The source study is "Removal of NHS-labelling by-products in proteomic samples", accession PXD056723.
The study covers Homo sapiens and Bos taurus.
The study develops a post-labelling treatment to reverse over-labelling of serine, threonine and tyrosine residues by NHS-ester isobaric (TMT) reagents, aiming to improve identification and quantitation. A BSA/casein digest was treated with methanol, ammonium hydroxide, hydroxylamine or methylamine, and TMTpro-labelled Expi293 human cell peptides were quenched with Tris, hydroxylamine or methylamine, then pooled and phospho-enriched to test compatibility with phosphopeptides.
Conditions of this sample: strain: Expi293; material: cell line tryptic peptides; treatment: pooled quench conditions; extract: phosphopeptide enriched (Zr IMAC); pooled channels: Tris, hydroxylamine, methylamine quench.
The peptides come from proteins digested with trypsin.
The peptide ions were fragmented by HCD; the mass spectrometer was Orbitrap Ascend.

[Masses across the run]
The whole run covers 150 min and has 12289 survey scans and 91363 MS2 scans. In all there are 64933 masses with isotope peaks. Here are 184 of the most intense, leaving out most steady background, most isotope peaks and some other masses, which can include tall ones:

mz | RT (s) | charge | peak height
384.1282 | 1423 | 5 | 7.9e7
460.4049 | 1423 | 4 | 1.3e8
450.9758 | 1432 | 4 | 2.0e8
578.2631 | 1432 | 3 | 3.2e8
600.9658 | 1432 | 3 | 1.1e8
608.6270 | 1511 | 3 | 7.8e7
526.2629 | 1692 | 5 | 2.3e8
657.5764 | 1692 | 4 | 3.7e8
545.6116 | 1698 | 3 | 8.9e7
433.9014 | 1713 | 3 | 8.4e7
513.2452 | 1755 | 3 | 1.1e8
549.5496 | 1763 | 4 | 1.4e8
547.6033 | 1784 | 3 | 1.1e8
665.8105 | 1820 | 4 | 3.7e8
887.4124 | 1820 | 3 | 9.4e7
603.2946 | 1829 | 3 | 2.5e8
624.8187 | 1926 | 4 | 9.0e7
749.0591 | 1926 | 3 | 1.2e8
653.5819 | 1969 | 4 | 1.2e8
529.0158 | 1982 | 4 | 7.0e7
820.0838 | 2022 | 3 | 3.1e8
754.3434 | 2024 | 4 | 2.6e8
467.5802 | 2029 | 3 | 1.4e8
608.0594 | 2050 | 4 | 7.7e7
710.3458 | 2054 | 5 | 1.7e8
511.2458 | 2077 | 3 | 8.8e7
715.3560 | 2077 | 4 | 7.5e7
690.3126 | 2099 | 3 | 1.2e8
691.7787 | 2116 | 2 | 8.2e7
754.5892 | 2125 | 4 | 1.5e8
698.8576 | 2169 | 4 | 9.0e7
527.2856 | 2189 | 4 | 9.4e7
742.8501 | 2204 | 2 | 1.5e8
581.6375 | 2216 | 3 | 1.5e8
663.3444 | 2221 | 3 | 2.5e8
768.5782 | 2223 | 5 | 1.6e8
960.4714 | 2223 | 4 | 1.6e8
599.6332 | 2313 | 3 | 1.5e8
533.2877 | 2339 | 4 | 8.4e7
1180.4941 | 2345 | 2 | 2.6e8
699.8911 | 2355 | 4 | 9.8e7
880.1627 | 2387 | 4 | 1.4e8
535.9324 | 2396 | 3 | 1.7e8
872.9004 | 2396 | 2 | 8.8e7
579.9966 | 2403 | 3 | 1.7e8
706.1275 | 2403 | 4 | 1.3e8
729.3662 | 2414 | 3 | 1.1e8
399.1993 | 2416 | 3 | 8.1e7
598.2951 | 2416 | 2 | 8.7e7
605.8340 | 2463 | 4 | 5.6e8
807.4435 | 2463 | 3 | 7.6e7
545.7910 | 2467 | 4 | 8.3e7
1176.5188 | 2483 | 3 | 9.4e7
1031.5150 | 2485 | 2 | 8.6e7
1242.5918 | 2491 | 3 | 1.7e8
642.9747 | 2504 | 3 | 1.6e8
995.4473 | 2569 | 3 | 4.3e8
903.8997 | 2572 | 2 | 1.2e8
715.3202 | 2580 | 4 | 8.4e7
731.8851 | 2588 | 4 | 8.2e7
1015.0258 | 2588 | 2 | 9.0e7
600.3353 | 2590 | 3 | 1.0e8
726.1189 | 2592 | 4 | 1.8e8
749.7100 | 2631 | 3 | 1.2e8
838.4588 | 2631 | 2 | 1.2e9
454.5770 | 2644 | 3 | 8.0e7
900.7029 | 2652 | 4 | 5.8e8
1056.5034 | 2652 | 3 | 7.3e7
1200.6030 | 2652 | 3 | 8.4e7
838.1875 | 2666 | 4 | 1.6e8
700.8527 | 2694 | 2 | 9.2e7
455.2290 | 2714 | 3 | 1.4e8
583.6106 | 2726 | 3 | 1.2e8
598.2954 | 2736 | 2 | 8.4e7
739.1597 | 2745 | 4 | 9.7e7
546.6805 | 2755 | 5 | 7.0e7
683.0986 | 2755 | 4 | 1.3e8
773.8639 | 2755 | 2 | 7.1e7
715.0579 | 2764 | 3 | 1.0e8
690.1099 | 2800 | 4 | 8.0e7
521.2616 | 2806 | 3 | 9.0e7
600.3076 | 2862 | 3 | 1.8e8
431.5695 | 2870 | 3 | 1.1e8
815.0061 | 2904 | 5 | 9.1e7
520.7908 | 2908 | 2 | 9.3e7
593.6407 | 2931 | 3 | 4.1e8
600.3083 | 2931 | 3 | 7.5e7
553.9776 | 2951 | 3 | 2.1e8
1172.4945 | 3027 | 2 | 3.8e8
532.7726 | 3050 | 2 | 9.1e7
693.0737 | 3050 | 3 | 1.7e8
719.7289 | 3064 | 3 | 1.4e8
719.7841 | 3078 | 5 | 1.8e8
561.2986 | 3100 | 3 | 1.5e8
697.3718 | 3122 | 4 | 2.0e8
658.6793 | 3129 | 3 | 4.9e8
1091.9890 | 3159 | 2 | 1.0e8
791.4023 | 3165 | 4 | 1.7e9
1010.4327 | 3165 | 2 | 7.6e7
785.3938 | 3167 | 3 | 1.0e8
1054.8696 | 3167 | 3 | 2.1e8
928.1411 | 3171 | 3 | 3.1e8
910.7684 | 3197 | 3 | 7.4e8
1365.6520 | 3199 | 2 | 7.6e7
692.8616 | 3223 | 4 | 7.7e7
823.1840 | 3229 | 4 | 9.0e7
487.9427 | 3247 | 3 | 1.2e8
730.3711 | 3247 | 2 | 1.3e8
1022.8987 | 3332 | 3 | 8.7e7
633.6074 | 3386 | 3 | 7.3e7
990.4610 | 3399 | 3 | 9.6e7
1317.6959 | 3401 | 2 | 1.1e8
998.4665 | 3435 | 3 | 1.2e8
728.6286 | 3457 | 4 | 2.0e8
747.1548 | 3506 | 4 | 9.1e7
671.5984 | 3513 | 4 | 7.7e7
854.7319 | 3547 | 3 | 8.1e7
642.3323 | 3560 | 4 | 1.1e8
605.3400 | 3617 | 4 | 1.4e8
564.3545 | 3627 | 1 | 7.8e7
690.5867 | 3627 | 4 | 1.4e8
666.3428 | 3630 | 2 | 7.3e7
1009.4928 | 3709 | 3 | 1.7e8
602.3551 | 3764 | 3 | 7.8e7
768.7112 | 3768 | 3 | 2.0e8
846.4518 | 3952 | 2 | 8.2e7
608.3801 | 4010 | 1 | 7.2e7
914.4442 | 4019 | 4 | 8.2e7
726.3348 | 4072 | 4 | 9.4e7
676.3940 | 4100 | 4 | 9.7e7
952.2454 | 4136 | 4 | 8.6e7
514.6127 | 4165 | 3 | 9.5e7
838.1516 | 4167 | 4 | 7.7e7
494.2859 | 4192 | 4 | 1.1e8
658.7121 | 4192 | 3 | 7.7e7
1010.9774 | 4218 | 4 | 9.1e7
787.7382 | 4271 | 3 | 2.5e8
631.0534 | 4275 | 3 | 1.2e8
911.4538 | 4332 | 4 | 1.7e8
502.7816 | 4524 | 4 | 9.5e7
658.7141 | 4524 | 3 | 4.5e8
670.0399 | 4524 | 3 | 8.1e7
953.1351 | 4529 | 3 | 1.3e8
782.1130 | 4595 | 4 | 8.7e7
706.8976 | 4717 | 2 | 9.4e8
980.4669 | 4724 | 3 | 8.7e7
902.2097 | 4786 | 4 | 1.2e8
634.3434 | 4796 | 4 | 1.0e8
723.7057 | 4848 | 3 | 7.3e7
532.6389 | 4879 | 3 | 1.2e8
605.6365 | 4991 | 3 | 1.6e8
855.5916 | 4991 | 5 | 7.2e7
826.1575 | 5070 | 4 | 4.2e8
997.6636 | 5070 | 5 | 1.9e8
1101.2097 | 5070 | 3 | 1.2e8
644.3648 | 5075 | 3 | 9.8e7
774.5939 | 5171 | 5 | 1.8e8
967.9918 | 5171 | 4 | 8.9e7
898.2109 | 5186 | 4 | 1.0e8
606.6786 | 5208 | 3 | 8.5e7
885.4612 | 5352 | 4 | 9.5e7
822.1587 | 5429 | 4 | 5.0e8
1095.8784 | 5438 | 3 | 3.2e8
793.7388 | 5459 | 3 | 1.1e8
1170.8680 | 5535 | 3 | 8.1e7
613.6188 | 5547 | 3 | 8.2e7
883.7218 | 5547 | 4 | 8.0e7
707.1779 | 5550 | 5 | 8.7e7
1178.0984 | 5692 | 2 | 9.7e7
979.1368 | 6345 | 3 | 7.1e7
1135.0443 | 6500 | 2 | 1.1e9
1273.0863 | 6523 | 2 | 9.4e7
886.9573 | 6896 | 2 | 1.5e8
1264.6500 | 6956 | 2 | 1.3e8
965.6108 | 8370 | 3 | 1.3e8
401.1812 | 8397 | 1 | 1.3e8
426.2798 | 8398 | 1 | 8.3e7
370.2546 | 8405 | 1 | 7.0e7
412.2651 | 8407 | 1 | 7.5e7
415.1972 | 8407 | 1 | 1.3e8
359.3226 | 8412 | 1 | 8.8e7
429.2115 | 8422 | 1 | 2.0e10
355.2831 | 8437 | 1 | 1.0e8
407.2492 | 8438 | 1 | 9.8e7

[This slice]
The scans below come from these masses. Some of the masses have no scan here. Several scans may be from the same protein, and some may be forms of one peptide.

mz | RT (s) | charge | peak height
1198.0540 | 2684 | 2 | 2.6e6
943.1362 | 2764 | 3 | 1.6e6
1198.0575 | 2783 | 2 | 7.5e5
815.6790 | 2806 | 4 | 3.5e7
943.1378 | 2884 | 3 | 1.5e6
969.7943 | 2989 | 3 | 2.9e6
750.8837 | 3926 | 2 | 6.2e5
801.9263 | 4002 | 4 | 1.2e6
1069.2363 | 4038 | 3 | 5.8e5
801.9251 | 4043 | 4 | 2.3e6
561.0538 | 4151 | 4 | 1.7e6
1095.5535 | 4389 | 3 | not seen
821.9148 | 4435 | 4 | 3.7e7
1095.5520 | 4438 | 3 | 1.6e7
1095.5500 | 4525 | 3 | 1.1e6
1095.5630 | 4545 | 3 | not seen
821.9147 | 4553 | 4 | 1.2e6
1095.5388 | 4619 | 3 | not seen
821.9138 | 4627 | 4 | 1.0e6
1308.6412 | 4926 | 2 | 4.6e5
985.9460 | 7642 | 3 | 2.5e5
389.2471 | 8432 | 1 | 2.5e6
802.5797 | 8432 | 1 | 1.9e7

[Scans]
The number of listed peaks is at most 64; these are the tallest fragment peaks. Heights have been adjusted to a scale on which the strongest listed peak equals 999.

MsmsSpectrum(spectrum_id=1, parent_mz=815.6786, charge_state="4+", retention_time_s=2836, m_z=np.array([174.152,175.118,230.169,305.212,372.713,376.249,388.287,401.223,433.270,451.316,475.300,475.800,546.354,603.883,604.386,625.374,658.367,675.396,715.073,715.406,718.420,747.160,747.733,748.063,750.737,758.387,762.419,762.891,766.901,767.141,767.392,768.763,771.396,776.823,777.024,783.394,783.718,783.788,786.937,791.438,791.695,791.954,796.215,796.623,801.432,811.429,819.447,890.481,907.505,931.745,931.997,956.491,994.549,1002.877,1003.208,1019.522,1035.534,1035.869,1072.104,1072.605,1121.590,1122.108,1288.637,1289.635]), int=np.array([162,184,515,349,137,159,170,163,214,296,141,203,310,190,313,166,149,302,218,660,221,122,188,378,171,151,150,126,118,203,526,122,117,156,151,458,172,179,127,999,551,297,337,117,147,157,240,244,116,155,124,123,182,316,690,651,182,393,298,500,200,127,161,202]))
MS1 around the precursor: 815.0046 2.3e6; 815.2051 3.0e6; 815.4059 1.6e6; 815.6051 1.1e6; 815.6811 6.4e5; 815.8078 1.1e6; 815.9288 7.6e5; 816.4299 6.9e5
Peak identities: y1 451.316 | y12+++ 747.733 | b1 376.249 | b2 433.270 | b3 546.354 | b4 675.396 | b5 762.419 | b6 819.447 | b7 890.481 | b8 1019.522 | b11 1288.637 | y10-NH3++ 1035.534 | y12-H3PO4++ 1072.104 | b6-H2O 801.432 | p-NH3++++ 811.429 | whole tag 305.212 | y12+++ isotope 748.063 | y12-H3PO4++ isotope 1072.605 | b11 isotope 1289.635
Peptide call: (tmtpro)-AGLESGAEPGDGDS(ph)DTTK(tmtpro)K(tmtpro)K(tmtpro) (favoured, 70%) or (tmtpro)-AGLESGAEPGDGDSDT(ph)TK(tmtpro)K(tmtpro)K(tmtpro) (outside chance, 20%) or (tmtpro)-AGLESGAEPGDGDSDTT(ph)K(tmtpro)K(tmtpro)K(tmtpro) (outside chance, 10%)

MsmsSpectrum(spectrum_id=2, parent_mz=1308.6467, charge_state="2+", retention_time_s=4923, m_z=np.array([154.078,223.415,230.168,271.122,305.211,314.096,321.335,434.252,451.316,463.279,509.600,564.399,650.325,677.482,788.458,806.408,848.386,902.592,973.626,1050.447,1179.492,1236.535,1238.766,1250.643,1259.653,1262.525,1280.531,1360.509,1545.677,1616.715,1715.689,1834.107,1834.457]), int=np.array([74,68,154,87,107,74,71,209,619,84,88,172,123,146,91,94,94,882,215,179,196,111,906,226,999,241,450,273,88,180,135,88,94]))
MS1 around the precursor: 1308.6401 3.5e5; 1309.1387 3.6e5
Peak identities: y1 451.316 | y2 564.399 | y3 677.482 | y5 902.592 | y6 973.626 | y9 1238.766 | b1 434.252 | b3 650.325 | b5-H2O 848.386 | b7-H3PO4 1050.447 | b8-H3PO4 1179.492 | b9-H3PO4 1280.531 | b9-H2O 1360.509 | b12-H3PO4 1545.677 | b13-H3PO4 1616.715 | p-H3PO4++ 1259.653 | whole tag 305.211
Peptide call: (tmtpro)-ESESES(ph)DETPPAAPQLIK(tmtpro) (uncertain, 50%) or (tmtpro)-ESES(ph)ESDETPPAAPQLIK(tmtpro) (uncertain, 45%)

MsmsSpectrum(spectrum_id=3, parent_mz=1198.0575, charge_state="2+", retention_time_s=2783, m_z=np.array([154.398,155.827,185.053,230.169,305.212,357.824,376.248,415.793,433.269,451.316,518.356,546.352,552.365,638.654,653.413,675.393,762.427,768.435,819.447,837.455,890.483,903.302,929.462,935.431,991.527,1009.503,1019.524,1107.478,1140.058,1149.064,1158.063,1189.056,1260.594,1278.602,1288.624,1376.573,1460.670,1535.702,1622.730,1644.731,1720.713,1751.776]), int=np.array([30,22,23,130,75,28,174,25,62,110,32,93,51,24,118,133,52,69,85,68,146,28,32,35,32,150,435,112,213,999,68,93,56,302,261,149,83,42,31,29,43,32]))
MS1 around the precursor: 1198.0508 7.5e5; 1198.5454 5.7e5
Peak identities: y1 451.316 | y2 552.365 | y3 653.413 | y4 768.435 | y5 935.431 | y7 1107.478 | y10 1376.573 | y14 1720.713 | b1 376.248 | b2 433.269 | b3 546.352 | b4 675.393 | b5 762.427 | b6 819.447 | b7 890.483 | b8 1019.524 | b11 1288.624 | b13 1460.670 | y5-H3PO4 837.455 | y7-H3PO4 1009.503 | y10-H3PO4 1278.602 | y13-H3PO4 1535.702 | y14-H3PO4 1622.730 | y15-H3PO4 1751.776 | b15-H3PO4 1644.731 | a3 518.356 | a8 991.527 | p-H3PO4++ 1149.064 | p-H2O++ 1189.056 | whole tag 305.212
Peptide call: (tmtpro)-AGLESGAEPGDGDS(ph)DTTK(tmtpro) (secure, 99%)

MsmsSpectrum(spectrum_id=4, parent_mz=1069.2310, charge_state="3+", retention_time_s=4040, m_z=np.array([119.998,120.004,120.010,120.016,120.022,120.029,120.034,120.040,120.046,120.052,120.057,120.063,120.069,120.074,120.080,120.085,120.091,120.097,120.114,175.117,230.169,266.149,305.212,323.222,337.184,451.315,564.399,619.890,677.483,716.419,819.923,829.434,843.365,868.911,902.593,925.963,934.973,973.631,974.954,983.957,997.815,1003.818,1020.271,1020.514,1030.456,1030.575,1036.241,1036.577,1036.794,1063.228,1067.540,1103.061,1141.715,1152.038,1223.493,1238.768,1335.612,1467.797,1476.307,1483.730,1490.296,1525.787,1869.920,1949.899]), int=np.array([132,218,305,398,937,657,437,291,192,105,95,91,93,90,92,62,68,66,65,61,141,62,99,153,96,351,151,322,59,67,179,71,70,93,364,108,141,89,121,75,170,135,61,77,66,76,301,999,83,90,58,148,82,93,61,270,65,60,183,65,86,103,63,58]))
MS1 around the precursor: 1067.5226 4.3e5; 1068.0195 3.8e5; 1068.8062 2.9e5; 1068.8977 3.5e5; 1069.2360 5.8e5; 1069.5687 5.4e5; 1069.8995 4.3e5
Peak identities: y1 451.315 | y2 564.399 | y3 677.483 | y5 902.593 | y6 973.631 | y8 1141.715 | y9 1238.768 | y9++ 619.890 | b9++ 868.911 | b11++ 983.957 | b15++ 1152.038 | b9-H3PO4++ 819.923 | b11-H3PO4++ 934.973 | b11-H2O++ 974.954 | b14-H3PO4++ 1067.540 | b15-H3PO4++ 1103.061 | p-H3PO4+++ 1036.241 | p-NH3+++ 1063.228 | PPA internal 266.149 | PPAA internal 337.184 | whole tag 305.212 | p-H3PO4+++ isotope 1036.577
Peptide call: (tmtpro)-K(tmtpro)RESESES(ph)DETPPAAPQLIK(tmtpro) with an M+1 precursor (uncertain, 50%) or (tmtpro)-K(tmtpro)RESES(ph)ESDETPPAAPQLIK(tmtpro) with an M+1 precursor (outside chance, 30%) or (tmtpro)-K(tmtpro)RES(ph)ESESDETPPAAPQLIK(tmtpro) with an M+1 precursor (outside chance, 10%)

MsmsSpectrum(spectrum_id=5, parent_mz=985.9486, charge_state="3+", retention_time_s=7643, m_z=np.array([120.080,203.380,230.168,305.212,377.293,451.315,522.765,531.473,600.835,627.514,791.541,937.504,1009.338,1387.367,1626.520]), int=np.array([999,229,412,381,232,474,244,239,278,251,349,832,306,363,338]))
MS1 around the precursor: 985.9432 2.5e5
Peak identities: no assignments
Peptide call: not identified

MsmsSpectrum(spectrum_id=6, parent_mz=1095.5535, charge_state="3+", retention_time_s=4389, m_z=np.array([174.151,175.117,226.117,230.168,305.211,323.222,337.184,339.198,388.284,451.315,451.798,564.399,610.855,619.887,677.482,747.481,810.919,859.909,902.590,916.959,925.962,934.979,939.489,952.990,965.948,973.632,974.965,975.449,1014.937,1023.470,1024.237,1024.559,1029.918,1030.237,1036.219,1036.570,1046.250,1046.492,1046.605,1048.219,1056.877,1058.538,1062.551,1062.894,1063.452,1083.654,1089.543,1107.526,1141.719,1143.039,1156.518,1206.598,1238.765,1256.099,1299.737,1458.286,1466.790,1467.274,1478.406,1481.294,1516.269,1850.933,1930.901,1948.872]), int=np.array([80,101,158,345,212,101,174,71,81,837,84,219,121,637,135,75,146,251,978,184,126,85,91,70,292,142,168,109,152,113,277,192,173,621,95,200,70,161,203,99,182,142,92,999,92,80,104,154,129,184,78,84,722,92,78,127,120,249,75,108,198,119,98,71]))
Peak identities: y1 451.315 | y2 564.399 | y3 677.482 | y5 902.590 | y5++ 451.798 | y6 973.632 | y8 1141.719 | y9 1238.765 | y9++ 619.887 | b14++ 1156.518 | b5-H3PO4++ 610.855 | b9-H3PO4++ 859.909 | b11-H2O++ 1014.937 | b12-H3PO4++ 1023.470 | b12-H2O++ 1063.452 | b14-H3PO4++ 1107.526 | b15-H3PO4++ 1143.039 | p-H3PO4+++ 1062.894 | p-H2O+++ 1089.543 | PQ internal 226.117 | PPAA internal 337.184 | PQL internal 339.198 | whole tag 305.211
Peptide call: (tmtpro)-K(tmtpro)RES(ph)ESES(ph)DETPPAAPQLIK(tmtpro) (uncertain, 55%) or (tmtpro)-K(tmtpro)RES(ph)ES(ph)ESDETPPAAPQLIK(tmtpro) (outside chance, 30%)

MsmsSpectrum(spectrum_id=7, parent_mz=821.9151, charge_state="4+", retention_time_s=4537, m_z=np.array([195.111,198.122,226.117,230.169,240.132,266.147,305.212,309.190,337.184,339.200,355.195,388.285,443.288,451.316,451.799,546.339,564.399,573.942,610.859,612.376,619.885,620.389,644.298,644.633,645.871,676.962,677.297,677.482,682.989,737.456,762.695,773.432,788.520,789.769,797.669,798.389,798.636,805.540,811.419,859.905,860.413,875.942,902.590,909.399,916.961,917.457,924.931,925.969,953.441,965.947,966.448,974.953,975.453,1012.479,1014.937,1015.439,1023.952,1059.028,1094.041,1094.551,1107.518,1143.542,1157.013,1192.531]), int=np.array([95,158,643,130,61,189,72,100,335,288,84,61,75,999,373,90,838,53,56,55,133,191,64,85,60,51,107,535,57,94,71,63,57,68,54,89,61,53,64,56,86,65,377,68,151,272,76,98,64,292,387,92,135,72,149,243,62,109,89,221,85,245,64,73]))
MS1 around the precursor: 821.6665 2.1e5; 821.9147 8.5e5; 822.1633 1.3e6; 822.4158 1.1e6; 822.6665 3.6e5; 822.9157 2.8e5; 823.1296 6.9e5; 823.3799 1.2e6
Peak identities: y1 451.316 | y2 564.399 | y3 677.482 | y4 805.540 | y5 902.590 | y5++ 451.799 | y9++ 619.885 | y4-NH3 788.520 | y5-NH3++ 443.288 | b4-H3PO4++ 546.339 | b5-H3PO4++ 610.859 | b9-H3PO4++ 859.905 | b11-H3PO4++ 974.953 | b11-H2O++ 1014.937 | b14-H3PO4++ 1107.518 | PP internal 195.111 | PQ-CO internal 198.122 | PQ internal 226.117 | PAA internal 240.132 | PPA internal 266.147 | PPAA internal 337.184 | PQL internal 339.200 | whole tag 305.212 | y9++ isotope 620.389 | b9-H3PO4++ isotope 860.413 | b11-H3PO4++ isotope 975.453 | b11-H2O++ isotope 1015.439
Peptide call: (tmtpro)-K(tmtpro)RES(ph)ES(ph)ESDETPPAAPQLIK(tmtpro) (uncertain, 50%) or (tmtpro)-K(tmtpro)RES(ph)ESES(ph)DETPPAAPQLIK(tmtpro) (uncertain, 45%)

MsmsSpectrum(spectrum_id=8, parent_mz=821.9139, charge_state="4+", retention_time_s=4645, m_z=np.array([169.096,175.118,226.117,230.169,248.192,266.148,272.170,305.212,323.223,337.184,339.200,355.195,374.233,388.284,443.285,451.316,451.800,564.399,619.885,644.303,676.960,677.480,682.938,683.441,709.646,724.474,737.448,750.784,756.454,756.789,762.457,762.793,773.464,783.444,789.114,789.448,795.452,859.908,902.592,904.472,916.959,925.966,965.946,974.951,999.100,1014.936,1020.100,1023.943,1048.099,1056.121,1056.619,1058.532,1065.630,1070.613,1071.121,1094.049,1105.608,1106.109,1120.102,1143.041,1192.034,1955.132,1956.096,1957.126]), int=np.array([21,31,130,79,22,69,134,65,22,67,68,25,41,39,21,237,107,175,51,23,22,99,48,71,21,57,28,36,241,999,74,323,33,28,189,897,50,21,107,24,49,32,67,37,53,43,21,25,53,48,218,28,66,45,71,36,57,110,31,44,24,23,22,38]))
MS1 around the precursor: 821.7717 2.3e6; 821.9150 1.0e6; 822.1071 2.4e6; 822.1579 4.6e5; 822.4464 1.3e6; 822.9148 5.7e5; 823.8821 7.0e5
Peak identities: y1 451.316 | y2 564.399 | y3 677.480 | y5 902.592 | y5++ 451.800 | y9++ 619.885 | b11++ 1023.943 | b15++ 1192.034 | y5-NH3++ 443.285 | y12-H2O++ 783.444 | b9-H3PO4++ 859.908 | b11-H3PO4++ 974.951 | b11-H2O++ 1014.936 | b15-H3PO4++ 1143.041 | whole tag 305.212
Peptide call: (tmtpro)-K(tmtpro)RESES(ph)ES(ph)DETPPAAPQLIK(tmtpro) (outside chance, 35%) or (tmtpro)-K(tmtpro)RES(ph)ES(ph)ESDETPPAAPQLIK(tmtpro) (outside chance, 20%) or (tmtpro)-K(tmtpro)RES(ph)ESES(ph)DETPPAAPQLIK(tmtpro) (outside chance, 20%) or (tmtpro)-K(tmtpro)RESESES(ph)DET(ph)PPAAPQLIK(tmtpro) (outside chance, 5%)

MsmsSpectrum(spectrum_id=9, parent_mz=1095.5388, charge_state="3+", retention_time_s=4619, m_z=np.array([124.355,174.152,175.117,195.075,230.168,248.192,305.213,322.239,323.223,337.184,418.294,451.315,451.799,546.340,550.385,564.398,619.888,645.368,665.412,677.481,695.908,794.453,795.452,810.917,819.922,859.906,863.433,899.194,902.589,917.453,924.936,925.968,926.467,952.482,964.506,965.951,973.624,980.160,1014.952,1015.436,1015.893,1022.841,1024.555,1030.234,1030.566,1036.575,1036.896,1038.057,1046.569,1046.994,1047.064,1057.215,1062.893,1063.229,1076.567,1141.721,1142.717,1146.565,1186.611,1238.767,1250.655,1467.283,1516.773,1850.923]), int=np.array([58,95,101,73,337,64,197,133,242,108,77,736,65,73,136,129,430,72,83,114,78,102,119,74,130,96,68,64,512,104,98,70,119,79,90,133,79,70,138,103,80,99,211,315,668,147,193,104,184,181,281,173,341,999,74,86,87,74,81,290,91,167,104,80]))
Peak identities: y1 451.315 | y2 564.398 | y3 677.481 | y5 902.589 | y5++ 451.799 | y6 973.624 | y8 1141.721 | y9 1238.767 | y9++ 619.888 | b4-H3PO4++ 546.340 | b9-H3PO4++ 819.922 | b9-H2O++ 859.906 | p-H3PO4+++ 1062.893 | PPAA internal 337.184 | whole tag 305.213 | p-H3PO4+++ isotope 1063.229 | y8 isotope 1142.717
Peptide call: (tmtpro)-K(tmtpro)RES(ph)ESESDET(ph)PPAAPQLIK(tmtpro) (outside chance, 30%) or (tmtpro)-K(tmtpro)RES(ph)ES(ph)ESDETPPAAPQLIK(tmtpro) (outside chance, 25%) or (tmtpro)-K(tmtpro)RES(ph)ESES(ph)DETPPAAPQLIK(tmtpro) (outside chance, 25%) or (tmtpro)-K(tmtpro)RESESES(ph)DET(ph)PPAAPQLIK(tmtpro) (outside chance, 5%)

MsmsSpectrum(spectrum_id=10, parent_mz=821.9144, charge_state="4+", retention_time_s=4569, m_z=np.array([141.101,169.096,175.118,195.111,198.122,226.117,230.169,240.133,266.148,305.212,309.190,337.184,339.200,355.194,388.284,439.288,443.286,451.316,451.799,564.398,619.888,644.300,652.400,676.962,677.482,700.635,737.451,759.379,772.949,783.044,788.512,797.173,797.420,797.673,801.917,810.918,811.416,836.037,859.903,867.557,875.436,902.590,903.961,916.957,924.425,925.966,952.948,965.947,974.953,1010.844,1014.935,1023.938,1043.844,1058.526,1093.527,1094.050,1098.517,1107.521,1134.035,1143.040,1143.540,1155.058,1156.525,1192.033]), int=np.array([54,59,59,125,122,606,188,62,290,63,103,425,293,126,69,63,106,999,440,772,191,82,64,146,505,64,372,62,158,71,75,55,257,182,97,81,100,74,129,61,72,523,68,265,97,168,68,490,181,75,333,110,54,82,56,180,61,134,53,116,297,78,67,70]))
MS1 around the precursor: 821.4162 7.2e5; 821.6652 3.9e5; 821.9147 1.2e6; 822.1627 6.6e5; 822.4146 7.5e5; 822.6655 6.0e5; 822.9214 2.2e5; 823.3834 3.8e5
Peak identities: y1 451.316 | y2 564.398 | y3 677.482 | y5 902.590 | y5++ 451.799 | y9++ 619.888 | b11++ 1023.938 | b15++ 1192.033 | y4-NH3 788.512 | y5-NH3++ 443.286 | b9-H3PO4++ 859.903 | b10-H3PO4++ 924.425 | b11-H3PO4++ 974.953 | b11-H2O++ 1014.935 | b14-H3PO4++ 1107.521 | b15-H3PO4++ 1143.040 | p-H3PO4++++ 797.420 | PA-CO internal 141.101 | PA internal 169.096 | PP internal 195.111 | PQ-CO internal 198.122 | PQ internal 226.117 | PAA internal 240.133 | PPA internal 266.148 | PPAA internal 337.184 | PQL internal 339.200 | whole tag 305.212 | p-H3PO4++++ isotope 797.673 | b15-H3PO4++ isotope 1143.540
Peptide call: (tmtpro)-K(tmtpro)RESES(ph)ES(ph)DETPPAAPQLIK(tmtpro) (uncertain, 45%) or (tmtpro)-K(tmtpro)RES(ph)ES(ph)ESDETPPAAPQLIK(tmtpro) (outside chance, 25%) or (tmtpro)-K(tmtpro)RES(ph)ESES(ph)DETPPAAPQLIK(tmtpro) (outside chance, 20%)

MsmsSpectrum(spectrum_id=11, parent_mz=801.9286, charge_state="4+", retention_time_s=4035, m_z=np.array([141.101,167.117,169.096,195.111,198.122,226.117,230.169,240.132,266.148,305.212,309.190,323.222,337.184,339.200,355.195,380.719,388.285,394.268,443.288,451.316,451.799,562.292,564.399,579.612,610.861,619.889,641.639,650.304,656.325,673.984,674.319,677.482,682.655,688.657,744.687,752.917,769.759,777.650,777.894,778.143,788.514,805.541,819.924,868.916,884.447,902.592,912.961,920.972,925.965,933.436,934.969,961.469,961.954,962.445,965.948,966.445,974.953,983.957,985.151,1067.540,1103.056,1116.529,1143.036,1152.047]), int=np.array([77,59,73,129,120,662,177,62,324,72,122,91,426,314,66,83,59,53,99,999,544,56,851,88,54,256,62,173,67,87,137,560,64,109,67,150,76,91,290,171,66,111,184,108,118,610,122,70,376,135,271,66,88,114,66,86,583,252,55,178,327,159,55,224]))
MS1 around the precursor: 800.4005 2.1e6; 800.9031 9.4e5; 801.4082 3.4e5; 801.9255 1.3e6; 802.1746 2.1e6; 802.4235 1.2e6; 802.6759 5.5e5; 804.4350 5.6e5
Peak identities: y1 451.316 | y2 564.399 | y3 677.482 | y4 805.541 | y5 902.592 | y5++ 451.799 | y9++ 619.889 | b9++ 868.916 | b9+++ 579.612 | b10++ 933.436 | b11++ 983.957 | b12+++ 688.657 | b14++ 1116.529 | b14+++ 744.687 | b15++ 1152.047 | y4-NH3 788.514 | y5-NH3++ 443.288 | b5-H3PO4++ 610.861 | b9-H3PO4++ 819.924 | b10-H3PO4++ 884.447 | b11-H3PO4++ 934.969 | b11-H2O++ 974.953 | b14-H3PO4++ 1067.540 | b15-H3PO4++ 1103.056 | b15-H2O++ 1143.036 | PA-CO internal 141.101 | PP-CO internal 167.117 | PA internal 169.096 | PP internal 195.111 | PQ-CO internal 198.122 | PQ internal 226.117 | PAA internal 240.132 | PPA internal 266.148 | PPAA internal 337.184 | PQL internal 339.200 | PPAAPQ internal 562.292 | whole tag 305.212
Peptide call: (tmtpro)-K(tmtpro)RES(ph)ESESDETPPAAPQLIK(tmtpro) (favoured, 75%) or (tmtpro)-K(tmtpro)RESESES(ph)DETPPAAPQLIK(tmtpro) (outside chance, 10%) or (tmtpro)-K(tmtpro)RESES(ph)ESDETPPAAPQLIK(tmtpro) (outside chance, 10%)

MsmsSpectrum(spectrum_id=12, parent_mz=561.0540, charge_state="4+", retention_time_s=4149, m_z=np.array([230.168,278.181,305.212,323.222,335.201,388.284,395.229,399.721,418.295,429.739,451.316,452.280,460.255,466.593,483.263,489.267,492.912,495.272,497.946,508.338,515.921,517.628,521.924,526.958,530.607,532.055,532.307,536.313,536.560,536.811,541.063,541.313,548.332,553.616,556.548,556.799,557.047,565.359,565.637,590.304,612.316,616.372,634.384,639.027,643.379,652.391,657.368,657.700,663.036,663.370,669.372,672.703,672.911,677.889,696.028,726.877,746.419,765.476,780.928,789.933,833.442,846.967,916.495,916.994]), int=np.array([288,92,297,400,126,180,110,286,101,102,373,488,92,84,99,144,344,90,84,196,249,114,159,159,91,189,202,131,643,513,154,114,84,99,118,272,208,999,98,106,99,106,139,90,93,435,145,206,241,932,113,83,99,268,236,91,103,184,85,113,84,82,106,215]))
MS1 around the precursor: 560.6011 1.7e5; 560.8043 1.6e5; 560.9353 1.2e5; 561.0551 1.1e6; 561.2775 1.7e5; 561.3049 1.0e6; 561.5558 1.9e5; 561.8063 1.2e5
Peak identities: no assignments
Peptide call: unidentified

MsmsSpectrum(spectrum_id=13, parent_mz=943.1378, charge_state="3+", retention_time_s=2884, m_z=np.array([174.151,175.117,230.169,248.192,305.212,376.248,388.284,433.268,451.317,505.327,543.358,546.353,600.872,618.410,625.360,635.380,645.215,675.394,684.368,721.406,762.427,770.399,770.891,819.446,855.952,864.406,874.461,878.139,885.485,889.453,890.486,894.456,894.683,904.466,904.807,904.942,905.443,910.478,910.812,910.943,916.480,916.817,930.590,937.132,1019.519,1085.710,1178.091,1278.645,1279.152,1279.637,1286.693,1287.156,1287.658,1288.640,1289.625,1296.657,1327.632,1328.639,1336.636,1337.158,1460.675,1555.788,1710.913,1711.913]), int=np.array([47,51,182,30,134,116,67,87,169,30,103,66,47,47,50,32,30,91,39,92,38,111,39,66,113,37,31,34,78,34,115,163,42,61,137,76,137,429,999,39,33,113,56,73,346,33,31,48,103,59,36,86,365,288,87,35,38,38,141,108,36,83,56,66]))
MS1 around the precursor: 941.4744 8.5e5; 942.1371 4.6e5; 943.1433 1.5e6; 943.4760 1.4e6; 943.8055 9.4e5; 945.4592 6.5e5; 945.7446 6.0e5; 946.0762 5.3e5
Relative to scan 3, the neutral mass is about 432.29 Da heavier. The peaks in common include scan 3's b3, b4, b5, b6, b7, b8, b13 and y1. Shifted by that mass: scan 3's y3 to 1085.710 (y4 here).
Peak identities: y1 451.317 | y4 1085.710 | y4++ 543.358 | y5++ 600.872 | y6++ 684.368 | y8++ 770.399 | y11++ 904.942 | b1 376.248 | b2 433.268 | b3 546.353 | b4 675.394 | b5 762.427 | b6 819.446 | b7 890.486 | b8 1019.519 | b13 1460.675 | y6-H3PO4++ 635.380 | y8-H3PO4++ 721.406 | y11-H3PO4 1710.913 | y11-H3PO4++ 855.952 | b12-H2O 1327.632 | p-H3PO4+++ 910.478 | p-H2O+++ 937.132 | whole tag 305.212 | y11++ isotope 905.443 | p-H3PO4+++ isotope 910.812 | b12-H2O isotope 1328.639 | y11-H3PO4 isotope 1711.913
Peptide call: (tmtpro)-AGLESGAEPGDGDS(ph)DTTK(tmtpro)K(tmtpro) (secure, 99%)

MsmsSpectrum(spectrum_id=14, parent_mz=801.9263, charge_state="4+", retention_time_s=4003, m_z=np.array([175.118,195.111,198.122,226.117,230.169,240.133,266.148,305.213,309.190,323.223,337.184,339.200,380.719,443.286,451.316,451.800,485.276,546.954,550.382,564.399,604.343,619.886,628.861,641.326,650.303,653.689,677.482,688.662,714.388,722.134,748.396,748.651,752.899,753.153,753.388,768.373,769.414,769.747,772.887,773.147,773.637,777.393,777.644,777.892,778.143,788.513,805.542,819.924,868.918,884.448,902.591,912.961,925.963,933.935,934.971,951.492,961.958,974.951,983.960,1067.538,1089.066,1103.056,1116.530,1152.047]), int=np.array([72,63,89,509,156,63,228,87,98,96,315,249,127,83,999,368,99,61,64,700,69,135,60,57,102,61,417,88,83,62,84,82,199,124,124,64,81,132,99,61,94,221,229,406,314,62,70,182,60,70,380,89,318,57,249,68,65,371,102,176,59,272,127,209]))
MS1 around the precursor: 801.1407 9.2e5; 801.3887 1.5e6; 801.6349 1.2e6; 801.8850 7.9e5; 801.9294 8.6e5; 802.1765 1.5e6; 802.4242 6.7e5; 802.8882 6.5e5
Peak identities: y1 451.316 | y2 564.399 | y3 677.482 | y4 805.542 | y5 902.591 | y5++ 451.800 | y9++ 619.886 | b9++ 868.918 | b11++ 983.960 | b12+++ 688.662 | b14++ 1116.530 | b15++ 1152.047 | b15+++ 768.373 | y4-NH3 788.513 | y5-NH3++ 443.286 | b9-H3PO4++ 819.924 | b10-H3PO4++ 884.448 | b11-H3PO4++ 934.971 | b11-H2O++ 974.951 | b14-H3PO4++ 1067.538 | b15-H3PO4++ 1103.056 | PP internal 195.111 | PQ-CO internal 198.122 | PQ internal 226.117 | PAA internal 240.133 | PPA internal 266.148 | PPAA internal 337.184 | PQL internal 339.200 | whole tag 305.213
Peptide call: (tmtpro)-K(tmtpro)RESESES(ph)DETPPAAPQLIK(tmtpro) (uncertain, 40%) or (tmtpro)-K(tmtpro)RESES(ph)ESDETPPAAPQLIK(tmtpro) (uncertain, 40%) or (tmtpro)-K(tmtpro)RES(ph)ESESDETPPAAPQLIK(tmtpro) (outside chance, 15%)

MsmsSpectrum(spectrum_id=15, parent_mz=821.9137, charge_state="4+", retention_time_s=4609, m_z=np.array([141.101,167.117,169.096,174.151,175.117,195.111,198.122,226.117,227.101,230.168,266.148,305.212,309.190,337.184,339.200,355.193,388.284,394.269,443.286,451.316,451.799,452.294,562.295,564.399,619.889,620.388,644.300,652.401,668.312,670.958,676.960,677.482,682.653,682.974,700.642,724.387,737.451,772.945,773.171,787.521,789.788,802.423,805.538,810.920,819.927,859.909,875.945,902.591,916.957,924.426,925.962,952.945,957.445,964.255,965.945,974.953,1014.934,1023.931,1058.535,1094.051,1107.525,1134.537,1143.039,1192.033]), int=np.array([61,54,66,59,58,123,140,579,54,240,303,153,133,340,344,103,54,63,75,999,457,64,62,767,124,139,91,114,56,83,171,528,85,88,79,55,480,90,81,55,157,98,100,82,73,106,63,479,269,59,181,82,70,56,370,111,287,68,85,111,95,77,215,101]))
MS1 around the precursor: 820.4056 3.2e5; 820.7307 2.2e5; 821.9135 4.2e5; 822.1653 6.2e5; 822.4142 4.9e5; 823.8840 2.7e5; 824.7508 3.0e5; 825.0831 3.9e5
Peak identities: y1 451.316 | y2 564.399 | y3 677.482 | y4 805.538 | y5 902.591 | y5++ 451.799 | y9++ 619.889 | y13++ 875.945 | b11++ 1023.931 | b15++ 1192.033 | y5-NH3++ 443.286 | b9-H3PO4++ 859.909 | b10-H3PO4++ 924.426 | b11-H3PO4++ 974.953 | b11-H2O++ 1014.934 | b14-H3PO4++ 1107.525 | b15-H3PO4++ 1143.039 | PA-CO internal 141.101 | PP-CO internal 167.117 | PA internal 169.096 | PP internal 195.111 | PQ-CO internal 198.122 | PQ internal 226.117 | PPA internal 266.148 | PPAA internal 337.184 | PQL internal 339.200 | PPAAPQ internal 562.295 | whole tag 305.212 | y9++ isotope 620.388
Peptide call: (tmtpro)-K(tmtpro)RESES(ph)ES(ph)DETPPAAPQLIK(tmtpro) (uncertain, 45%) or (tmtpro)-K(tmtpro)RES(ph)ES(ph)ESDETPPAAPQLIK(tmtpro) (outside chance, 25%) or (tmtpro)-K(tmtpro)RES(ph)ESES(ph)DETPPAAPQLIK(tmtpro) (outside chance, 20%) or (tmtpro)-K(tmtpro)RESESES(ph)DET(ph)PPAAPQLIK(tmtpro) (outside chance, 5%)

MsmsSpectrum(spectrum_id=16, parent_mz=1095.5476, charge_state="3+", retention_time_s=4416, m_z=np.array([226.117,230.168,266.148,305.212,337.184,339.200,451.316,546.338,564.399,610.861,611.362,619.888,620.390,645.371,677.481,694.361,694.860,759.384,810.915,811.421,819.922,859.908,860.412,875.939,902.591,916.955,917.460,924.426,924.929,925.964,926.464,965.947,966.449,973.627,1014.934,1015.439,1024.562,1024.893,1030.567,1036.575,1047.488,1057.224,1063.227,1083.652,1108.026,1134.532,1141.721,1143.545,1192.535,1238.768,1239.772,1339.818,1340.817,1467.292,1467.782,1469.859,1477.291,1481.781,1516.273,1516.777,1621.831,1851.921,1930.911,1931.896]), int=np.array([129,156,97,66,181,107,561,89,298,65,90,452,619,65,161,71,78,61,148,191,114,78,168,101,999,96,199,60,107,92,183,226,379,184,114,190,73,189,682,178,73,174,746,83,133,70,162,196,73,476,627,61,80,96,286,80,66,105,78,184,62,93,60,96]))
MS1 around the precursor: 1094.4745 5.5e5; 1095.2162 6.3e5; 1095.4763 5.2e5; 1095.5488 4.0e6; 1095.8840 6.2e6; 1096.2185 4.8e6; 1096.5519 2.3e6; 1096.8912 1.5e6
Peak identities: y1 451.316 | y2 564.399 | y3 677.481 | y5 902.591 | y6 973.627 | y8 1141.721 | y9 1238.768 | y9++ 619.888 | y10 1339.818 | b4-H3PO4++ 546.338 | b5-H3PO4++ 610.861 | b6-H3PO4++ 694.361 | b9-H3PO4++ 859.908 | b10-H3PO4++ 924.426 | b11-H2O++ 1014.934 | PPA internal 266.148 | PPAA internal 337.184 | PQL internal 339.200 | whole tag 305.212 | b5-H3PO4++ isotope 611.362 | y9++ isotope 620.390 | b6-H3PO4++ isotope 694.860 | b10-H3PO4++ isotope 924.929 | b11-H2O++ isotope 1015.439 | y9 isotope 1239.772 | y10 isotope 1340.817
Peptide call: (tmtpro)-K(tmtpro)RES(ph)ES(ph)ESDETPPAAPQLIK(tmtpro) (probable, 90%) or (tmtpro)-K(tmtpro)RES(ph)ESES(ph)DETPPAAPQLIK(tmtpro) (outside chance, 5%)

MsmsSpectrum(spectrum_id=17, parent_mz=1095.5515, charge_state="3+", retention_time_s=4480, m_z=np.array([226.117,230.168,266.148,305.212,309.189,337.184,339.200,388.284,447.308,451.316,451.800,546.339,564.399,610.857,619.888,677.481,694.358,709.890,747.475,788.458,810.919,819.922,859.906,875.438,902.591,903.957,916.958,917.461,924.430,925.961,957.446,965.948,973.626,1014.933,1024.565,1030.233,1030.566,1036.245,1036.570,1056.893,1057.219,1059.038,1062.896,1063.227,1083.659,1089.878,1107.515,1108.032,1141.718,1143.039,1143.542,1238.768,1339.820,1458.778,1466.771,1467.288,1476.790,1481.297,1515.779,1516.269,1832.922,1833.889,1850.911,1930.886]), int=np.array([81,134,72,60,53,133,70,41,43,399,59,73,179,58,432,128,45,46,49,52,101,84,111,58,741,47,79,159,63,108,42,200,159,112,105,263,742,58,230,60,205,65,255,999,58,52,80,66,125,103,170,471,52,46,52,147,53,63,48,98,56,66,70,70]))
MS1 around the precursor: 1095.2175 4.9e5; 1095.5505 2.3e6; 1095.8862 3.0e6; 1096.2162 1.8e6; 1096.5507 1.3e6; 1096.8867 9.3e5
Same precursor as scan 16. Recurring here: scan 16's y2, y3, y5, y6, y8, y9, y9++ and y10.
Peak identities: y1 451.316 | y2 564.399 | y3 677.481 | y5 902.591 | y5++ 451.800 | y6 973.626 | y8 1141.718 | y9 1238.768 | y9++ 619.888 | y10 1339.820 | b2++ 447.308 | b4-H3PO4++ 546.339 | b5-H3PO4++ 610.857 | b6-H3PO4++ 694.358 | b9-H3PO4++ 859.906 | b10-H3PO4++ 924.430 | b11-H2O++ 1014.933 | b14-H3PO4++ 1107.515 | b15-H3PO4++ 1143.039 | p-H3PO4+++ 1062.896 | p-NH3+++ 1089.878 | PQ internal 226.117 | PPA internal 266.148 | PPAA internal 337.184 | PQL internal 339.200 | whole tag 305.212 | b15-H3PO4++ isotope 1143.542
Peptide call: (tmtpro)-K(tmtpro)RES(ph)ES(ph)ESDETPPAAPQLIK(tmtpro) (probable, 95%) or (tmtpro)-K(tmtpro)RES(ph)ESES(ph)DETPPAAPQLIK(tmtpro) (outside chance, 5%)

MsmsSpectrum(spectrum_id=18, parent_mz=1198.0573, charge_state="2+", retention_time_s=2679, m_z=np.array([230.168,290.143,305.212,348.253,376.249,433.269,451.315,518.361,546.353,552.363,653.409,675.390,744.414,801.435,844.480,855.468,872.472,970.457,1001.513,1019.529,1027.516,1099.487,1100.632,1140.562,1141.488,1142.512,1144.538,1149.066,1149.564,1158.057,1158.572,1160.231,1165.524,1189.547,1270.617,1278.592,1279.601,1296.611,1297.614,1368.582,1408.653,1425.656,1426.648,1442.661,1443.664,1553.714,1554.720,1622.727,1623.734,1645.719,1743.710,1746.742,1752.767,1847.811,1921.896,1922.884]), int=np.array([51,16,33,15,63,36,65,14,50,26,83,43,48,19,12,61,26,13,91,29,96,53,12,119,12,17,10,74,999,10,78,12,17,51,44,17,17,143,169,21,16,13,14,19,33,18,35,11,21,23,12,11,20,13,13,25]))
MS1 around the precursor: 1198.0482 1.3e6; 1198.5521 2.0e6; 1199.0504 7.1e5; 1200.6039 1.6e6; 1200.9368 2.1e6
Same precursor as scan 3, but 2 min earlier. A modification may sit on another residue here, which would move the fragments between the two sites. Shared peaks include that scan's b1, b2, b3, b4, y1, y2 and y3.
Peak identities: y1 451.315 | y2 552.363 | y3 653.409 | y5 855.468 | y7 1027.516 | y10 1296.611 | y11 1425.656 | y13 1553.714 | b1 376.249 | b2 433.269 | b3 546.353 | b4 675.390 | b7 970.457 | b8 1099.487 | b11 1368.582 | y10-H2O 1278.592 | y10-NH3 1279.601 | y14-H3PO4 1622.727 | y17-H3PO4 1921.896 | b5-H3PO4 744.414 | b6-H3PO4 801.435 | b7-H3PO4 872.472 | b8-H3PO4 1001.513 | b11-H3PO4 1270.617 | b13-H3PO4 1442.661 | a1 348.253 | a3 518.361 | p-H3PO4++ 1149.066 | p-NH3++ 1189.547 | whole tag 305.212 | y10 isotope 1297.614 | y11 isotope 1426.648 | b13-H3PO4 isotope 1443.664 | y14-H3PO4 isotope 1623.734 | y17-H3PO4 isotope 1922.884
Peptide call: (tmtpro)-AGLES(ph)GAEPGDGDSDTTK(tmtpro) (secure, 99%)

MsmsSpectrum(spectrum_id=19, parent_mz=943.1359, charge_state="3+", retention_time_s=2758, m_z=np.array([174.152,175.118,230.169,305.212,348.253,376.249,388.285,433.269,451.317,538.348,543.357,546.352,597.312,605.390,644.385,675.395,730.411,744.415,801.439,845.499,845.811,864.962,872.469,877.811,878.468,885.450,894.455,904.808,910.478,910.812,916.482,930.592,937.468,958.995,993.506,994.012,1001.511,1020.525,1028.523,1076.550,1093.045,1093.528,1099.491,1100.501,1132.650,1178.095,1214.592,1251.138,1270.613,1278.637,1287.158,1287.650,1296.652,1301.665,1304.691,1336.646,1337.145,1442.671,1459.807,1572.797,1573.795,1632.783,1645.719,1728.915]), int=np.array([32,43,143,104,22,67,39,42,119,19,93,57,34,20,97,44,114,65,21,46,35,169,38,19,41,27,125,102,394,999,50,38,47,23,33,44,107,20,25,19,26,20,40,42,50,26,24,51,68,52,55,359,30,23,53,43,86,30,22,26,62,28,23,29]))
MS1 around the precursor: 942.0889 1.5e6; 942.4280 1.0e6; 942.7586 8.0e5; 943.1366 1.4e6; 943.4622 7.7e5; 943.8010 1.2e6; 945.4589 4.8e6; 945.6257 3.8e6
The same precursor as scan 13, but 2 min earlier. A modification may sit on another residue here, which would move the fragments between the two sites. The peaks in common include that scan's b1, b2, b3, b4, y1 and y4++.
Peak identities: y1 451.317 | y4++ 543.357 | y6++ 644.385 | y8 1459.807 | y8++ 730.411 | y11 1728.915 | y11++ 864.962 | y14++ 993.506 | b1 376.249 | b2 433.269 | b3 546.352 | b4 675.395 | b8 1099.491 | b5-H3PO4 744.415 | b6-H3PO4 801.439 | b7-H3PO4 872.469 | b8-H3PO4 1001.511 | b11-H3PO4 1270.613 | b13-H3PO4 1442.671 | a1 348.253 | p-H3PO4+++ 910.478 | p-NH3+++ 937.468 | whole tag 305.212 | p-H3PO4+++ isotope 910.812 | y14++ isotope 994.012 | b8 isotope 1100.501
Peptide call: (tmtpro)-AGLES(ph)GAEPGDGDSDTTK(tmtpro)K(tmtpro) (secure, 99%)

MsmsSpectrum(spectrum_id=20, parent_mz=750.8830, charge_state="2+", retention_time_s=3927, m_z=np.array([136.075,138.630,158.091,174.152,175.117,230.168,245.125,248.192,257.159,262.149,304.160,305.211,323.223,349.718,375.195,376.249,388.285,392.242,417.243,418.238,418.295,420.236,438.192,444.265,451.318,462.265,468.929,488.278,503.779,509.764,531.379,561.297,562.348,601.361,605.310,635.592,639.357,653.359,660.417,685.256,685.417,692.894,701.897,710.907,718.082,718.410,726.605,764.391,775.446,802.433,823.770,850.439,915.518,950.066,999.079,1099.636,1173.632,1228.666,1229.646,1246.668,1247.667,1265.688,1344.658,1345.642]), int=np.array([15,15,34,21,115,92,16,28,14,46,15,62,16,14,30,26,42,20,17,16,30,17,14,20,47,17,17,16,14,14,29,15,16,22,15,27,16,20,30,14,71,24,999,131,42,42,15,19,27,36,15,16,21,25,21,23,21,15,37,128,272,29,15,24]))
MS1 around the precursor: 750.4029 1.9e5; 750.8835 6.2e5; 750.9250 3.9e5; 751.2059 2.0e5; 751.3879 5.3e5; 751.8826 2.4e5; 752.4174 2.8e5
Peak identities: y1 175.117 | y2 304.160 | y3 375.195 | y4 488.278 | y5 601.361 | b1 392.242 | b3 562.348 | y1-NH3 158.091 | b6-H3PO4 802.433 | b7-H3PO4 915.518 | b9-H3PO4 1099.636 | b10-H3PO4 1228.666 | p-H3PO4++ 701.897 | whole tag 305.211
Peptide call: (tmtpro)-SGLNGS(ph)ILAER (secure, 99%)

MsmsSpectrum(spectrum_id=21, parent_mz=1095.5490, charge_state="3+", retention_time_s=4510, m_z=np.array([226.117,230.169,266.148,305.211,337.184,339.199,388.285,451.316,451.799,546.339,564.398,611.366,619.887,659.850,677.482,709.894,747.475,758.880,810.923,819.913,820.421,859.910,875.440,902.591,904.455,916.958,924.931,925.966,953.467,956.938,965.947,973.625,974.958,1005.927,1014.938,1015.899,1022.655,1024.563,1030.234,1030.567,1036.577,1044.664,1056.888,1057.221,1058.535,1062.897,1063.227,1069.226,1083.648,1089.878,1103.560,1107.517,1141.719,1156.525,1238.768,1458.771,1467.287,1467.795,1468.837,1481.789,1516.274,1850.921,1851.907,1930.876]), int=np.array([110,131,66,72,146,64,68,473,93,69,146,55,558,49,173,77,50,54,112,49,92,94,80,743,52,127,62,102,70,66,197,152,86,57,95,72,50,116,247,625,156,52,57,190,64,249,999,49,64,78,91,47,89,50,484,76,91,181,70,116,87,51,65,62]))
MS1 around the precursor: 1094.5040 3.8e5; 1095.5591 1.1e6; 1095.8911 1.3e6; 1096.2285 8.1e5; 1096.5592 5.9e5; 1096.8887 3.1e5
Same precursor as scan 16, but 2 min later. Shared peaks include that scan's y1, y2, y3, y5, y6, y8, y9 and y9++.
Peak identities: y1 451.316 | y2 564.398 | y3 677.482 | y5 902.591 | y5++ 451.799 | y6 973.625 | y7 1044.664 | y8 1141.719 | y9 1238.768 | y9++ 619.887 | b3 1022.655 | b5++ 659.850 | b4-H3PO4++ 546.339 | b7-H3PO4++ 758.880 | b9-H3PO4++ 859.910 | b11-H3PO4++ 974.958 | b11-H2O++ 1014.938 | b14-H3PO4++ 1107.517 | p-H3PO4+++ 1062.897 | p-NH3+++ 1089.878 | PQ internal 226.117 | PPA internal 266.148 | PPAA internal 337.184 | PQL internal 339.199 | whole tag 305.211
Peptide call: (tmtpro)-K(tmtpro)RES(ph)ES(ph)ESDETPPAAPQLIK(tmtpro) (probable, 90%) or (tmtpro)-K(tmtpro)RES(ph)ESES(ph)DETPPAAPQLIK(tmtpro) (outside chance, 5%)

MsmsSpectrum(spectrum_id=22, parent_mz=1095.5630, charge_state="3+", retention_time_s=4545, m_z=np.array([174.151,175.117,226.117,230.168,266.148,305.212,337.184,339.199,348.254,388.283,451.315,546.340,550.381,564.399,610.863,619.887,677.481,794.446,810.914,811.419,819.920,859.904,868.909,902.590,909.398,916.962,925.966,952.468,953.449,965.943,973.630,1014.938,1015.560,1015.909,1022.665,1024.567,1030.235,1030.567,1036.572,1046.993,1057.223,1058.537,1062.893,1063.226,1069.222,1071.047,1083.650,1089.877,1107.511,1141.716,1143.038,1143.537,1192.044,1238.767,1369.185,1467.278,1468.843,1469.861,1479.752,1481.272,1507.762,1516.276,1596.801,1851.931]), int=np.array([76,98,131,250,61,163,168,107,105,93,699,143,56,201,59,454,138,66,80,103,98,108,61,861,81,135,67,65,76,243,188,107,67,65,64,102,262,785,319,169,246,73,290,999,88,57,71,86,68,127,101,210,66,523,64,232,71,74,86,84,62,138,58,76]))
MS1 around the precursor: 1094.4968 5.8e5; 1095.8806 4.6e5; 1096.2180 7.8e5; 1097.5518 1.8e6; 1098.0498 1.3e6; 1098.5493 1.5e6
The same precursor as scan 17. A modification may sit on another residue here, which would move the fragments between the two sites. Recurring here: that scan's y1, y2, y3, y5, y6, y8, y9 and y9++.
Peak identities: y1 451.315 | y2 564.399 | y3 677.481 | y5 902.590 | y6 973.630 | y8 1141.716 | y9 1238.767 | y9++ 619.887 | b9++ 868.909 | b4-H3PO4++ 546.340 | b5-H3PO4++ 610.863 | b9-H3PO4++ 819.920 | b9-H2O++ 859.904 | b11-H2O++ 1014.938 | b15-H3PO4++ 1143.038 | p-H3PO4+++ 1062.893 | p-NH3+++ 1089.877 | PQ internal 226.117 | PPA internal 266.148 | PPAA internal 337.184 | PQL internal 339.199 | whole tag 305.212 | p-H3PO4+++ isotope 1063.226 | b15-H3PO4++ isotope 1143.537
Peptide call: (tmtpro)-K(tmtpro)RES(ph)ESESDET(ph)PPAAPQLIK(tmtpro) (uncertain, 60%) or (tmtpro)-K(tmtpro)RES(ph)ESES(ph)DETPPAAPQLIK(tmtpro) (outside chance, 15%) or (tmtpro)-K(tmtpro)RES(ph)ES(ph)ESDETPPAAPQLIK(tmtpro) (outside chance, 10%)

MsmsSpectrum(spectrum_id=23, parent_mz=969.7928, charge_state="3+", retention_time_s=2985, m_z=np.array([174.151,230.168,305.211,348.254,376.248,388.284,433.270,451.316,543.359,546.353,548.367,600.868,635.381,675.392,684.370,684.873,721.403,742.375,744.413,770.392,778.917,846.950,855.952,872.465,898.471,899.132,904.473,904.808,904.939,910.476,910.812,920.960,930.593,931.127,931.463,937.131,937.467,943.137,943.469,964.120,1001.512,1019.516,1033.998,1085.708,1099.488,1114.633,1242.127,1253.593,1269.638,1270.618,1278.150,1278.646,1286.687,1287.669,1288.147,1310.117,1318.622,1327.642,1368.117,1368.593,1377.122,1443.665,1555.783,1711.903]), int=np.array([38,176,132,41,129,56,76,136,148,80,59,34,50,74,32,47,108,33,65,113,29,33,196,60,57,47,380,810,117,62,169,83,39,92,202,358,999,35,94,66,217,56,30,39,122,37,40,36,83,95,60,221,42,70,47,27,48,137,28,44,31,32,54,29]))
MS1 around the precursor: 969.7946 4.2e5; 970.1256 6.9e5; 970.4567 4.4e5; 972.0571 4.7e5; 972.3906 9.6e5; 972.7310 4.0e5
Relative to scan 13, this peptide measures about 79.97 Da heavier. Recurring here: that scan's b4, y1, y4, y4++, y5++, y6++, y8++ and y11++. Moved by the same mass: scan 13's b8 to 1099.488.
Peak identities: y1 451.316 | y4 1085.708 | y4++ 543.359 | y5++ 600.868 | y6++ 684.370 | y8++ 770.392 | y11++ 904.939 | b1 376.248 | b2 433.270 | b3 546.353 | b4 675.392 | b8 1099.488 | b11 1368.593 | y6-H3PO4++ 635.381 | y8-H3PO4++ 721.403 | y9-H3PO4++ 778.917 | y11-H3PO4++ 855.952 | b5-H3PO4 744.413 | b7-H3PO4 872.465 | b8-H3PO4 1001.512 | b11-H3PO4 1270.618 | b12-H3PO4 1327.642 | a1 348.254 | p-H3PO4+++ 937.131 | p-NH3+++ 964.120 | whole tag 305.211 | y6++ isotope 684.873 | p-H3PO4+++ isotope 937.467
Peptide call: (tmtpro)-AGLES(ph)GAEPGDGDS(ph)DTTK(tmtpro)K(tmtpro) (secure, 99%)

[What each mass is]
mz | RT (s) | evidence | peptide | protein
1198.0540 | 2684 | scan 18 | (tmtpro)-AGLES(ph)GAEPGDGDSDTTK(tmtpro) | DKC1
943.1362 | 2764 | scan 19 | (tmtpro)-AGLES(ph)GAEPGDGDSDTTK(tmtpro)K(tmtpro) | DKC1
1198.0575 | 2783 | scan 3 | (tmtpro)-AGLESGAEPGDGDS(ph)DTTK(tmtpro) | DKC1
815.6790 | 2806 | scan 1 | (tmtpro)-AGLESGAEPGDGDS(ph)DTTK(tmtpro)K(tmtpro)K(tmtpro) (site uncertain) | DKC1
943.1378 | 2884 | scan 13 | (tmtpro)-AGLESGAEPGDGDS(ph)DTTK(tmtpro)K(tmtpro) | DKC1
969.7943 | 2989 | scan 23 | (tmtpro)-AGLES(ph)GAEPGDGDS(ph)DTTK(tmtpro)K(tmtpro) | DKC1
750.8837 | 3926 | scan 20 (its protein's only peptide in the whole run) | (tmtpro)-SGLNGS(ph)ILAER | CENPN (rests on one peptide)
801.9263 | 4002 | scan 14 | (tmtpro)-K(tmtpro)RESESES(ph)DETPPAAPQLIK(tmtpro) (site uncertain) | DKC1
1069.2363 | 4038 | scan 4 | (tmtpro)-K(tmtpro)RESESES(ph)DETPPAAPQLIK(tmtpro) with an M+1 precursor (site uncertain) | DKC1
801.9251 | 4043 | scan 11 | (tmtpro)-K(tmtpro)RES(ph)ESESDETPPAAPQLIK(tmtpro) (site uncertain) | DKC1
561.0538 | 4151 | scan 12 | not assigned | -
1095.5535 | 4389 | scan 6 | (tmtpro)-K(tmtpro)RES(ph)ESES(ph)DETPPAAPQLIK(tmtpro) (site uncertain) | DKC1
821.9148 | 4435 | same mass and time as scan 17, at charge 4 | (tmtpro)-K(tmtpro)RES(ph)ES(ph)ESDETPPAAPQLIK(tmtpro) (site uncertain) | DKC1
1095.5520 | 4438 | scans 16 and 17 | (tmtpro)-K(tmtpro)RES(ph)ES(ph)ESDETPPAAPQLIK(tmtpro) (site uncertain) | DKC1
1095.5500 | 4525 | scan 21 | (tmtpro)-K(tmtpro)RES(ph)ES(ph)ESDETPPAAPQLIK(tmtpro) (site uncertain) | DKC1
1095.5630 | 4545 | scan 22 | (tmtpro)-K(tmtpro)RES(ph)ESESDET(ph)PPAAPQLIK(tmtpro) (site uncertain) | DKC1
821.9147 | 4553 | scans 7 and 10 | (tmtpro)-K(tmtpro)RES(ph)ES(ph)ESDETPPAAPQLIK(tmtpro) (site uncertain) | DKC1
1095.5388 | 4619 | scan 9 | (tmtpro)-K(tmtpro)RES(ph)ESESDET(ph)PPAAPQLIK(tmtpro) (site uncertain) | DKC1
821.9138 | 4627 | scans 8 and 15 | (tmtpro)-K(tmtpro)RESES(ph)ES(ph)DETPPAAPQLIK(tmtpro) (site uncertain) | DKC1
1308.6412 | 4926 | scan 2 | (tmtpro)-ESESES(ph)DETPPAAPQLIK(tmtpro) (site uncertain) | DKC1
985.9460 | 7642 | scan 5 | not assigned | -
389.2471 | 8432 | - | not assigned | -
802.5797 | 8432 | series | likely an ethoxylated polymer, in a series 44.026 Da apart in neutral mass | -

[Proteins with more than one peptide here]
- Scans 1, 2, 3, 4, 6, 7, 8, 9, 10, 11, 13, 14, 15, 16, 17, 18, 19, 21, 22 and 23: 5 peptides of H/ACA ribonucleoprotein complex subunit DKC1 (DKC1, O60832). These scans cover residues 448-467 and 481-500 of its 514 residues.